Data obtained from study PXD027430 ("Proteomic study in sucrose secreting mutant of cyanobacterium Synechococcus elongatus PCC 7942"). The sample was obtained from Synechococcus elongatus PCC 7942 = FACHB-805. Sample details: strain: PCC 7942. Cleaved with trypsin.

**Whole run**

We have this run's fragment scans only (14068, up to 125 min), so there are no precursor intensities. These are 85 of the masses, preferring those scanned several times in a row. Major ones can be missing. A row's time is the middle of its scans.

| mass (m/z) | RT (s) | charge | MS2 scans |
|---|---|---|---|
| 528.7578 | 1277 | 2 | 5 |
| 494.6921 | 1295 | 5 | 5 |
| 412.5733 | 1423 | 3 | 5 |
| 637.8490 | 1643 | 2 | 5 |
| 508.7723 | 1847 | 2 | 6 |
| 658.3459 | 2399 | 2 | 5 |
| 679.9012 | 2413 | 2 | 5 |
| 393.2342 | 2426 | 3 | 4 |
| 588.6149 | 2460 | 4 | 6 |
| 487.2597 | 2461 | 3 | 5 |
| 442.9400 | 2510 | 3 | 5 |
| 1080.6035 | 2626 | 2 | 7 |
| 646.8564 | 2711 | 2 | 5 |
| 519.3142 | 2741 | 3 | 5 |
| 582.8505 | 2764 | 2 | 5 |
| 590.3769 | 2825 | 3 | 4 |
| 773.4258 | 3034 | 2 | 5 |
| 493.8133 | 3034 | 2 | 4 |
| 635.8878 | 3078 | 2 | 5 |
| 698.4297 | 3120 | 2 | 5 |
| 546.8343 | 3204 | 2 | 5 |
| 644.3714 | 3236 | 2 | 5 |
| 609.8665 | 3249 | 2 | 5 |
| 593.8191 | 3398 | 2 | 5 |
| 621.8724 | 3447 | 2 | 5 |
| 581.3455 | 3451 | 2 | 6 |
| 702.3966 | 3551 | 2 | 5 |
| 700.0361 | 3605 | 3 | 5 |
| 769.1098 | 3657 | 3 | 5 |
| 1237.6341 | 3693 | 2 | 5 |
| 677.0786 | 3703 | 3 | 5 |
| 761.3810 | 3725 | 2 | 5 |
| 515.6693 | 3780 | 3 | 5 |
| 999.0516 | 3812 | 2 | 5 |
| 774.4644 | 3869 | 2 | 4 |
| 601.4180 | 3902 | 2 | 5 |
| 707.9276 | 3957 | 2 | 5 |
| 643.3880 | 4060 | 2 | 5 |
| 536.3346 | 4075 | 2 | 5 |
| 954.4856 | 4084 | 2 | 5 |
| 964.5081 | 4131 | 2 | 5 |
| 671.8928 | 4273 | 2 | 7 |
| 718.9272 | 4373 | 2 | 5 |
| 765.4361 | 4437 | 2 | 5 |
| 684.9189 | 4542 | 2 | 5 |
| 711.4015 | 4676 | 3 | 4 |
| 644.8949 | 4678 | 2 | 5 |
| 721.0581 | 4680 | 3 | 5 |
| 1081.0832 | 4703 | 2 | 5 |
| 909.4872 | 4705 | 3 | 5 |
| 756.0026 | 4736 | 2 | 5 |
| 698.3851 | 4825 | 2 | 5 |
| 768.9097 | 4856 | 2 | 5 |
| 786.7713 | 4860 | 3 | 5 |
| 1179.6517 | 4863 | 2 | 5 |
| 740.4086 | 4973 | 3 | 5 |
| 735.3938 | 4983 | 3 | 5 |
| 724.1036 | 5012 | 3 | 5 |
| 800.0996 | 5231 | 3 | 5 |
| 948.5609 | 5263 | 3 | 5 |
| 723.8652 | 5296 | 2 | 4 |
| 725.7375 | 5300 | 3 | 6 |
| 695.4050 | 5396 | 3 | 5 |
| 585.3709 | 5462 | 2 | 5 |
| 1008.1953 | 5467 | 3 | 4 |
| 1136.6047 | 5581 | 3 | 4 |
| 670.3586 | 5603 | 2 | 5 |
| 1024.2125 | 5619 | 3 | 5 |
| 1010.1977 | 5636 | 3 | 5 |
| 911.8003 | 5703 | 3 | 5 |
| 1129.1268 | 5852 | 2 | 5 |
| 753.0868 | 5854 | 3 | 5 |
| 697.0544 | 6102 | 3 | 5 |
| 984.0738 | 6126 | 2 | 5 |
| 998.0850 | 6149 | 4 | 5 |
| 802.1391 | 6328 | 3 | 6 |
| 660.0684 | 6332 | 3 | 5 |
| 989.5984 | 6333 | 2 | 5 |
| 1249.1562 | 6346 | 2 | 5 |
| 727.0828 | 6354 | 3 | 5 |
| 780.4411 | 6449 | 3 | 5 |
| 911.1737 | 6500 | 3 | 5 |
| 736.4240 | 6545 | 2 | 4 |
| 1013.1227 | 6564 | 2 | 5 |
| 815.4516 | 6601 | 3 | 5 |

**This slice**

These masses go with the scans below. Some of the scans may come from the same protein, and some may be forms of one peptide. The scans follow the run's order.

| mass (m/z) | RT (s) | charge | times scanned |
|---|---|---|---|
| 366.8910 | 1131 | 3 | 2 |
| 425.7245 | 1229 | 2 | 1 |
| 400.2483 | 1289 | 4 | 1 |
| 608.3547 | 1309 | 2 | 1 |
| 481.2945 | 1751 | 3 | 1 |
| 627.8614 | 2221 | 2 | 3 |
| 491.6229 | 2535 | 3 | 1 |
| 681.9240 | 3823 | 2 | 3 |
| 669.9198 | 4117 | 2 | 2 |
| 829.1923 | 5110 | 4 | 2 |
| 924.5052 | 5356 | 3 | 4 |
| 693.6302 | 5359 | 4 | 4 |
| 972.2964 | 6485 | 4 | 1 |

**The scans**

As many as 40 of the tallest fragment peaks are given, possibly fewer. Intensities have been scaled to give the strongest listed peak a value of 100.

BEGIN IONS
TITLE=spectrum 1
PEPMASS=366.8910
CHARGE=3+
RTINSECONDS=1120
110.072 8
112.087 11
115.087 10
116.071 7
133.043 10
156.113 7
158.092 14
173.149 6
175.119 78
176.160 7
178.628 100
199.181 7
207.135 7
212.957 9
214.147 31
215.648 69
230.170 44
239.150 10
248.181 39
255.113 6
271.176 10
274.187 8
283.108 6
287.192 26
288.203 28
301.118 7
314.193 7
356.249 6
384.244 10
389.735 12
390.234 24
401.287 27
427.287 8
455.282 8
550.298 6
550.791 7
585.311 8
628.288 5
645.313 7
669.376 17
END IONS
Best hit: (tmt)-GPLGDVRR (confidence 95%)
Source protein: Photosystem II protein PsbQ (Synpcc7942_1678, Q31ML1)
Peak labels:
175.119 y_1
215.648 y_3^2
287.192 b_1
384.244 b_2
669.376 b_5
158.092 y_1-17
314.193 y_2-17
207.135 y_3-17^2
585.311 y_5-17
356.249 a_2
112.087 imm. R-17
230.170 whole tag

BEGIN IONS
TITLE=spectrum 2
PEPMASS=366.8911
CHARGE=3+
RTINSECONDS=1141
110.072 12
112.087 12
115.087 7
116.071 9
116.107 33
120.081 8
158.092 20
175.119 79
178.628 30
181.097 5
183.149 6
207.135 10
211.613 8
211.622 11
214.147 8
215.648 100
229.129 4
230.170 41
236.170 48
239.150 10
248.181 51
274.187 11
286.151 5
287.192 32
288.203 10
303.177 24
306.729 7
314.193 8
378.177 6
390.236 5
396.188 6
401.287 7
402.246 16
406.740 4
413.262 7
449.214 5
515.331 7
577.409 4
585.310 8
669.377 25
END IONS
Same precursor as scan 1 and at about the same time. Shared peaks include that scan's b_1, b_5, y_1 and y_3^2.
Best hit: (tmt)-GPLGDVRR (confidence 90%)
Source protein: Photosystem II protein PsbQ (Synpcc7942_1678, Q31ML1)
Peak labels:
175.119 y_1
215.648 y_3^2
406.740 y_7^2
287.192 b_1
669.377 b_5
158.092 y_1-17
314.193 y_2-17
413.262 y_3-17
207.135 y_3-17^2
585.310 y_5-17
112.087 imm. R-17
230.170 whole tag

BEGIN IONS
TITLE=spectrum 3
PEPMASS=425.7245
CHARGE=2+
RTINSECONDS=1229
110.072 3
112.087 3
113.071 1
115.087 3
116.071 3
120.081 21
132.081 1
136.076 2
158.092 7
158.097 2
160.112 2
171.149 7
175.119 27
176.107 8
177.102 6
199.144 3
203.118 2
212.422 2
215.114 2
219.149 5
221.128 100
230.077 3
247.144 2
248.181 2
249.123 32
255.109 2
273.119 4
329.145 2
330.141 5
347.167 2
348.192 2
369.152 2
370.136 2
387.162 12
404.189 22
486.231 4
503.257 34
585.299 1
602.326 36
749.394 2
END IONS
Best hit: no peptide assigned

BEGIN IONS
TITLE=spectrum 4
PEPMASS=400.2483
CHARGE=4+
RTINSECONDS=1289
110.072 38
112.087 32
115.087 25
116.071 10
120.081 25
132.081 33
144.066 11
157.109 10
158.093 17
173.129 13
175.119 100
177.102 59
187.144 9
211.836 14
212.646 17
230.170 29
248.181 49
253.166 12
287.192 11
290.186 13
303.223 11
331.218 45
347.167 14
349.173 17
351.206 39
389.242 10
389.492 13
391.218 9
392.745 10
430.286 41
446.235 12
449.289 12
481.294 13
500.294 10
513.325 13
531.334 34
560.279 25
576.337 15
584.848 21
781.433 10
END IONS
Best hit: (tmt)-TVTLRPPSSVRR (confidence 99%)
Source protein: Nitrate import permease protein NrtB (nrtB, P38044)
Peak labels:
175.119 y_1
351.206 y_6^2
331.218 b_1
430.286 b_2
531.334 b_3
449.289 b_6^2
584.848 b_9^2
157.109 y_1-18
158.093 y_1-17
500.294 y_4-17
781.433 y_7-17
391.218 y_7-17^2
513.325 b_3-18
576.337 b_9-17^2
303.223 a_1
112.087 imm. R-17
230.170 whole tag

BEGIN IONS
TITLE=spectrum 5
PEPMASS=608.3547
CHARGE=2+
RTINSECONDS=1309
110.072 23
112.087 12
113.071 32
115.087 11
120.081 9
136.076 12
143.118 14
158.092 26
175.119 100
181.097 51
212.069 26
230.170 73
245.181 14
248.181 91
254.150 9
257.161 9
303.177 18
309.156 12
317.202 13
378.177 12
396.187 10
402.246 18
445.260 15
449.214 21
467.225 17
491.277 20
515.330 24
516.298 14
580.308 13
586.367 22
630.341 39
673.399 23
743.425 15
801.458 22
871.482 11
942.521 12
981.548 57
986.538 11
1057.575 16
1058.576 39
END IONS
Best hit: (tmt)-SQANLQAVR (confidence 99%)
Source protein: Photosystem II protein PsbQ (Synpcc7942_1678, Q31ML1)
Peak labels:
175.119 y_1
586.367 y_5
317.202 b_1
445.260 b_2
516.298 b_3
630.341 b_4
743.425 b_5
871.482 b_6
942.521 b_7
158.092 y_1-17
257.161 y_2-17
112.087 imm. R-17
230.170 whole tag

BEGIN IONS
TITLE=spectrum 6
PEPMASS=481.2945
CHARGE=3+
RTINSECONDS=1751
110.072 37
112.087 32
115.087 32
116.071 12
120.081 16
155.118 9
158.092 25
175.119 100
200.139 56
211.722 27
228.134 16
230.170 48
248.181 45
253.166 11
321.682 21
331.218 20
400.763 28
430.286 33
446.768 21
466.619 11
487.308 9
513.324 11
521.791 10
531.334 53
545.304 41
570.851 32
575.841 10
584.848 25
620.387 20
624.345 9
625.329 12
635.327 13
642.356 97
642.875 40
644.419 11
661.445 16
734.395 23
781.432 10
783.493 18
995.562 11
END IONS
Relative to scan 4, this peptide measures about 156.10 Da lighter. Recurring here: scan 4's b_1, b_2, b_3, b_9^2 and y_1.
Best hit: (tmt)-TVTLRPPSSVR (confidence 99%)
Source protein: Nitrate import permease protein NrtB (nrtB, P38044)
Peak labels:
175.119 y_1
545.304 y_5
642.356 y_6
321.682 y_6^2
331.218 b_1
430.286 b_2
531.334 b_3
644.419 b_4
400.763 b_5^2
584.848 b_9^2
158.092 y_1-17
624.345 y_6-18
625.329 y_6-17
781.432 y_7-17
995.562 y_9-17
513.324 b_3-18
783.493 b_5-17
575.841 b_9-18^2
112.087 imm. R-17
230.170 whole tag

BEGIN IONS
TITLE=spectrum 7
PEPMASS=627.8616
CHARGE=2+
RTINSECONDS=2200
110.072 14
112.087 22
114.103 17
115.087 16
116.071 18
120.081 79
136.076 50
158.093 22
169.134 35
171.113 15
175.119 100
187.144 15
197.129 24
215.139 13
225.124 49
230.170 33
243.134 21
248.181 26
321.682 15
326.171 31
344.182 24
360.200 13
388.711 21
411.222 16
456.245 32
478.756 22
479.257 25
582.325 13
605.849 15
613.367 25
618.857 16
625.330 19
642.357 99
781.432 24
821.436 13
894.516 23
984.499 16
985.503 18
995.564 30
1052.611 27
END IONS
Compared with scan 6, this peptide measures about 187.15 Da lighter. Recurring here: scan 6's y_1, y_6 and y_6^2. Moved by the same mass: that scan's b_2 to 243.134, b_3 to 344.182.
Best hit: (ac)-TVTLRPPSSVR (confidence 99%)
Source protein: Nitrate import permease protein NrtB (nrtB, P38044)
Peak labels:
175.119 y_1
642.357 y_6
321.682 y_6^2
243.134 b_2
344.182 b_3
613.367 b_5
158.093 y_1-17
625.330 y_6-17
781.432 y_7-17
995.564 y_9-17
225.124 b_2-18
326.171 b_3-18
116.071 a_1
215.139 a_2
618.857 precursor-18^2
112.087 imm. R-17

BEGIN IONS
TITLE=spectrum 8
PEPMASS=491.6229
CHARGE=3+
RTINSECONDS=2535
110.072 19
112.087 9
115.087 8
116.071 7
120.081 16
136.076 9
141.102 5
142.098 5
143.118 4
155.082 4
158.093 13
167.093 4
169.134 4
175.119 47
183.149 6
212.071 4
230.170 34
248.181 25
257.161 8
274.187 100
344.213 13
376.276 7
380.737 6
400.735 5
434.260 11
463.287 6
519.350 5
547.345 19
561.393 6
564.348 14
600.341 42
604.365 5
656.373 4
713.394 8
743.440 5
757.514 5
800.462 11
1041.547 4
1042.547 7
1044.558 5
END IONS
Best hit: (tmt)-NFIRGPLGDVR (confidence 99%)
Source protein: Photosystem II protein PsbQ (Synpcc7942_1678, Q31ML1)
Peak labels:
175.119 y_1
274.187 y_2
656.373 y_6
713.394 y_7
344.213 b_1
604.365 b_3
380.737 b_4^2
600.341 b_9^2
158.093 y_1-17
257.161 y_2-17
743.440 b_4-17
800.462 b_5-17
400.735 b_5-17^2
463.287 a_2
155.082 int(GP)
112.087 imm. R-17
120.081 imm. F
230.170 whole tag

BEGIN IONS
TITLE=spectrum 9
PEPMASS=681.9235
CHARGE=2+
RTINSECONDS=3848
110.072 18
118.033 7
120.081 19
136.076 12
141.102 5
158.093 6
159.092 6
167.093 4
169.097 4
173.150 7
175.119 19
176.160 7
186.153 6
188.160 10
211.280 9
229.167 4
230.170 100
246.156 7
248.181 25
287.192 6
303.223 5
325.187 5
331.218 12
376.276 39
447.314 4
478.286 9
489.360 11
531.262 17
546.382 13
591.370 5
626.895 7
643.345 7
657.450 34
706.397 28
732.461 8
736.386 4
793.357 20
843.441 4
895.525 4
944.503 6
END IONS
Best hit: (tmt)-TFLDPALK(tmt) (confidence 99%)
Source protein: Photosystem II protein PsbQ (Synpcc7942_1678, Q31ML1)
Peak labels:
376.276 y_1
489.360 y_2
657.450 y_4
331.218 b_1
478.286 b_2
591.370 b_3
706.397 b_4
303.223 a_1
120.081 imm. F
230.170 whole tag

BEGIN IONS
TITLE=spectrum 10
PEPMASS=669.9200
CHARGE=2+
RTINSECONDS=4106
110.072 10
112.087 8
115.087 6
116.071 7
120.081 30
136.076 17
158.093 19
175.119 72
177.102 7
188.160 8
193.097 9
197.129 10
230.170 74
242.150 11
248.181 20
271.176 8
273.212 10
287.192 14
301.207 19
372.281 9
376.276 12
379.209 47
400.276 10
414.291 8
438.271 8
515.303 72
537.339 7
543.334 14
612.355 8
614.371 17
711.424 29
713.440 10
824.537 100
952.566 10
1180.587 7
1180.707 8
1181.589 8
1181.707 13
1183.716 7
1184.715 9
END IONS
Best hit: (tmt)-GLDPVIQVLR (confidence 99%)
Source protein: Nitrate import permease protein NrtB (nrtB, P38044)
Peak labels:
175.119 y_1
824.537 y_7
287.192 b_1
400.276 b_2
515.303 b_3
612.355 b_4
711.424 b_5
952.566 b_7
158.093 y_1-17
271.176 y_2-17
372.281 a_2
197.129 int(PV)
242.150 int(IQ)
438.271 int(PVIQ)
537.339 int(PVIQV)
112.087 imm. R-17
230.170 whole tag
Likely also present: (tmt)-AIEAVMDGFR (2+), giving y_3 379.209, b_2 414.291, b_3 543.334, b_4 614.371, b_5 713.440

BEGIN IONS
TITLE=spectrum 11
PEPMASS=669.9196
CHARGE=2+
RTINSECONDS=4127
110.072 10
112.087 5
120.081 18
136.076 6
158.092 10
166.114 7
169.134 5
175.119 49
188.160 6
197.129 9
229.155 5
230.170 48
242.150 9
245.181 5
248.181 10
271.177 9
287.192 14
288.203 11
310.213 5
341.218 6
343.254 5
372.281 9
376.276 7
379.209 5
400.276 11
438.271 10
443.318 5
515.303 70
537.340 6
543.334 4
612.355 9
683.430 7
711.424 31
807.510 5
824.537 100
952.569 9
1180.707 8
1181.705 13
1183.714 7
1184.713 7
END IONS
Same precursor as scan 10 and at about the same time. Recurring here: scan 10's b_1, b_2, b_3, b_4, b_5, b_7, y_1 and y_7.
Best hit: (tmt)-GLDPVIQVLR (confidence 99%)
Source protein: Nitrate import permease protein NrtB (nrtB, P38044)
Peak labels:
175.119 y_1
288.203 y_2
824.537 y_7
287.192 b_1
400.276 b_2
515.303 b_3
612.355 b_4
711.424 b_5
952.569 b_7
158.092 y_1-17
271.177 y_2-17
807.510 y_7-17
372.281 a_2
683.430 a_5
169.134 int(PV-28)
197.129 int(PV)
242.150 int(IQ)
310.213 int(PVI)
341.218 int(VIQ)
438.271 int(PVIQ)
537.340 int(PVIQV)
112.087 imm. R-17
230.170 whole tag

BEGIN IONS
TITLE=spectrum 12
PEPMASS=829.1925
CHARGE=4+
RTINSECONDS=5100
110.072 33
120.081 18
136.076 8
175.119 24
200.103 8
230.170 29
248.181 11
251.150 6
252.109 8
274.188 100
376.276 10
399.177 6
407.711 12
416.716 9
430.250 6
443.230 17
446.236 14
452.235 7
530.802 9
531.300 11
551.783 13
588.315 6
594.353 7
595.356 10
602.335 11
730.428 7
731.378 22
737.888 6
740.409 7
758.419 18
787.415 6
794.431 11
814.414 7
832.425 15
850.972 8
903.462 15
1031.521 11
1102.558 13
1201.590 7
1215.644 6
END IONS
Best hit: (tmt)-AETAETAQALFNHLIALDDAAK(tmt)DGDVR (confidence 99%)
Source protein: Photosystem II protein PsbQ (Synpcc7942_1678, Q31ML1)
Peak labels:
175.119 y_1
274.188 y_2
446.236 y_4
530.802 y_8^2
588.315 y_9^2
737.888 y_12^2
794.431 y_13^2
850.972 y_14^2
430.250 b_2
531.300 b_3
602.335 b_4
731.378 b_5
832.425 b_6
903.462 b_7
1031.521 b_8
1102.558 b_9
1215.644 b_10
814.414 b_6-18
200.103 int(AQ)
251.150 int(HL)
252.109 int(NH)
399.177 int(FNH)
110.072 imm. H
120.081 imm. F
230.170 whole tag

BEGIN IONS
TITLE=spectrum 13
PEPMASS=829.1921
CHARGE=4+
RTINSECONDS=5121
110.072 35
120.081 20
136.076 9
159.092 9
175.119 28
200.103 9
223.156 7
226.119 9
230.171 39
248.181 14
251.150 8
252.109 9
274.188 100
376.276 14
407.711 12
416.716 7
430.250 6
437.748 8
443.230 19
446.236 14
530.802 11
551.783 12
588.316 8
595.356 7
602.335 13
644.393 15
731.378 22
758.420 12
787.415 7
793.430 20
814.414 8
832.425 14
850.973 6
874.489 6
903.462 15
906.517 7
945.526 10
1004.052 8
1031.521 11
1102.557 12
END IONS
Same precursor as scan 12 and at about the same time. Recurring here: that scan's b_8, b_9, y_1, y_2, y_4, y_8^2, y_9^2 and y_14^2.
Best hit: (tmt)-AETAETAQALFNHLIALDDAAK(tmt)DGDVR (confidence 99%)
Source protein: Photosystem II protein PsbQ (Synpcc7942_1678, Q31ML1)
Peak labels:
175.119 y_1
274.188 y_2
446.236 y_4
530.802 y_8^2
588.316 y_9^2
850.973 y_14^2
430.250 b_2
602.335 b_4
731.378 b_5
832.425 b_6
903.462 b_7
1031.521 b_8
1102.557 b_9
814.414 b_6-18
200.103 int(AQ)
223.156 int(HL-28)
251.150 int(HL)
252.109 int(NH)
110.072 imm. H
120.081 imm. F
230.171 whole tag

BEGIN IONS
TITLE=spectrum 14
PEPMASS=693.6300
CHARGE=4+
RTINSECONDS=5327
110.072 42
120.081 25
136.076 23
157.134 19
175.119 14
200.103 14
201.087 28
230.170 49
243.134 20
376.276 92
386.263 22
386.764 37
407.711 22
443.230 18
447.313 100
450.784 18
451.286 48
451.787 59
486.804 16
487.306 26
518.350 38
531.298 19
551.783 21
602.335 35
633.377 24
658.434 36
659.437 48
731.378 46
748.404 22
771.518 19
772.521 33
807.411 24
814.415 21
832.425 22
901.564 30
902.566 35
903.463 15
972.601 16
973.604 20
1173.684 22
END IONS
Against scan 13, this peptide measures about 542.25 Da lighter. Shared peaks include that scan's b_4, b_5, b_6 and b_7.
Best hit: (tmt)-AETAETAQALFNHLIALDDAAK(tmt) (confidence 99%)
Source protein: Photosystem II protein PsbQ (Synpcc7942_1678, Q31ML1)
Peak labels:
376.276 y_1
447.313 y_2
518.350 y_3
633.377 y_4
748.404 y_5
531.298 b_3
602.335 b_4
731.378 b_5
832.425 b_6
903.463 b_7
807.411 b_13^2
814.415 b_6-18
200.103 int(AQ)
201.087 int(AE)
110.072 imm. H
120.081 imm. F
230.170 whole tag

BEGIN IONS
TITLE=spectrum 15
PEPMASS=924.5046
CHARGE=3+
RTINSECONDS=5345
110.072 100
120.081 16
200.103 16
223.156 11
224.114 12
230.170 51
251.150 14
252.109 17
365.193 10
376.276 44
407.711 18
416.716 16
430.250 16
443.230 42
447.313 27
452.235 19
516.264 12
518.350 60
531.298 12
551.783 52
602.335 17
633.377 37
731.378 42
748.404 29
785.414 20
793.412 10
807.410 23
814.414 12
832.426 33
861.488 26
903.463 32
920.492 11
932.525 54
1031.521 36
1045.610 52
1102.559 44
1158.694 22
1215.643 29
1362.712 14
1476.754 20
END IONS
Same neutral mass as scan 14, in a different charge state and at about the same time. Recurring here: scan 14's b_6, b_7, b_13^2, y_1, y_2, y_3, y_4 and y_5.
Best hit: (tmt)-AETAETAQALFNHLIALDDAAK(tmt) (confidence 99%)
Source protein: Photosystem II protein PsbQ (Synpcc7942_1678, Q31ML1)
Peak labels:
376.276 y_1
447.313 y_2
518.350 y_3
633.377 y_4
748.404 y_5
861.488 y_6
932.525 y_7
1045.610 y_8
1158.694 y_9
430.250 b_2
531.298 b_3
602.335 b_4
731.378 b_5
832.426 b_6
903.463 b_7
1031.521 b_8
1102.559 b_9
1215.643 b_10
1362.712 b_11
1476.754 b_12
807.410 b_13^2
920.492 b_15^2
814.414 b_6-18
200.103 int(AQ)
223.156 int(HL-28)
224.114 int(NH-28)
251.150 int(HL)
252.109 int(NH)
365.193 int(NHL)
110.072 imm. H
120.081 imm. F
230.170 whole tag

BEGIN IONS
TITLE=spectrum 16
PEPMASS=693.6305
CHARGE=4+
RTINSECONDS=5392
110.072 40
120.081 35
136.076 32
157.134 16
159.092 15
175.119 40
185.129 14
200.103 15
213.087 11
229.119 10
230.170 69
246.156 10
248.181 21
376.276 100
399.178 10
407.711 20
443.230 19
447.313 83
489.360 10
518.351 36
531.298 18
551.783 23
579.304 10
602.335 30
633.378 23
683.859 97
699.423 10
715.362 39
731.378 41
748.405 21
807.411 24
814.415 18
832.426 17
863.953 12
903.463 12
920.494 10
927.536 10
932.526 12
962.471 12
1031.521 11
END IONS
Same neutral mass as scan 15, at another charge. Recurring here: that scan's b_13^2, b_15^2, y_1, y_2, y_3, y_4, y_5 and y_7.
Best hit: (tmt)-AETAETAQALFNHLIALDDAAK(tmt) (confidence 99%)
Source protein: Photosystem II protein PsbQ (Synpcc7942_1678, Q31ML1)
Peak labels:
376.276 y_1
447.313 y_2
518.351 y_3
633.378 y_4
748.405 y_5
932.526 y_7
531.298 b_3
602.335 b_4
731.378 b_5
832.426 b_6
903.463 b_7
1031.521 b_8
807.411 b_13^2
863.953 b_14^2
920.494 b_15^2
814.415 b_6-18
157.134 int(AL-28)
185.129 int(AL)
200.103 int(AQ)
229.119 int(LD)
399.178 int(FNH)
110.072 imm. H
120.081 imm. F
230.170 whole tag

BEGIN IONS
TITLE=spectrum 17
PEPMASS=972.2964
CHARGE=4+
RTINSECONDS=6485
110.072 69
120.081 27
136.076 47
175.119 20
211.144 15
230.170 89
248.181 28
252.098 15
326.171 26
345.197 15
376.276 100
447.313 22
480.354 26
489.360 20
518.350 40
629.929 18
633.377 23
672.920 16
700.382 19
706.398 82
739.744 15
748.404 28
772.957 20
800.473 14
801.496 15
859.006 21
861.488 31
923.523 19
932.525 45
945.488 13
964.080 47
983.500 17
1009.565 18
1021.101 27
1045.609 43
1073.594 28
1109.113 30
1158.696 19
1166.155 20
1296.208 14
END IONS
Against scan 16, the neutral mass is about 1114.66 Da heavier. The peaks in common include scan 16's y_1, y_2, y_3, y_4, y_5 and y_7.
Best hit: (tmt)-TFLDPALK(tmt)AETAETAQALFNHLIALDDAAK(tmt) (confidence 99%)
Source protein: Photosystem II protein PsbQ (Synpcc7942_1678, Q31ML1)
Peak labels:
376.276 y_1
447.313 y_2
518.350 y_3
633.377 y_4
748.404 y_5
861.488 y_6
932.525 y_7
1045.609 y_8
1158.696 y_9
706.398 b_4
672.920 b_8^2
772.957 b_10^2
859.006 b_12^2
923.523 b_13^2
1009.565 b_15^2
1073.594 b_16^2
1109.113 b_17^2
1296.208 b_20^2
326.171 int(LDP)
110.072 imm. H
120.081 imm. F
230.170 whole tag

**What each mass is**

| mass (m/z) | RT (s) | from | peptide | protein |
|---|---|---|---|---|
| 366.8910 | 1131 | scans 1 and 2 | (tmt)-GPLGDVRR | Photosystem II protein PsbQ (Q31ML1) |
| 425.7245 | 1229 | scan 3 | unknown | - |
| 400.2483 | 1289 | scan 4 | (tmt)-TVTLRPPSSVRR | nrtB |
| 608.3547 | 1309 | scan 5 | (tmt)-SQANLQAVR | Photosystem II protein PsbQ (Q31ML1) |
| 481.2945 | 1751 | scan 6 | (tmt)-TVTLRPPSSVR | nrtB |
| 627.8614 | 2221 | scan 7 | (ac)-TVTLRPPSSVR | nrtB |
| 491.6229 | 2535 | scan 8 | (tmt)-NFIRGPLGDVR | Photosystem II protein PsbQ (Q31ML1) |
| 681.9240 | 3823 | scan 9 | (tmt)-TFLDPALK(tmt) | Photosystem II protein PsbQ (Q31ML1) |
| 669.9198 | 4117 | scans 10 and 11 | (tmt)-GLDPVIQVLR | nrtB |
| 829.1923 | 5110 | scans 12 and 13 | (tmt)-AETAETAQALFNHLIALDDAAK(tmt)DGDVR | Photosystem II protein PsbQ (Q31ML1) |
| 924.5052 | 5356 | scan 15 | (tmt)-AETAETAQALFNHLIALDDAAK(tmt) | Photosystem II protein PsbQ (Q31ML1) |
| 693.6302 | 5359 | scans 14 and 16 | (tmt)-AETAETAQALFNHLIALDDAAK(tmt) | Photosystem II protein PsbQ (Q31ML1) |
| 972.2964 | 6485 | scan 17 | (tmt)-TFLDPALK(tmt)AETAETAQALFNHLIALDDAAK(tmt) | Photosystem II protein PsbQ (Q31ML1) |

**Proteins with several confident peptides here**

- Scans 1, 2, 5, 8, 9, 12, 13, 14, 15, 16 and 17: 7 peptides of Photosystem II protein PsbQ (Synpcc7942_1678, Q31ML1). These scans cover residues 76-84, 104-115 and 123-157 of its 180 residues.
- Scans 4, 6, 7, 10 and 11: 3 peptides of Nitrate import permease protein NrtB (nrtB, P38044). These scans cover residues 2-13 and 118-127 of its 279 residues.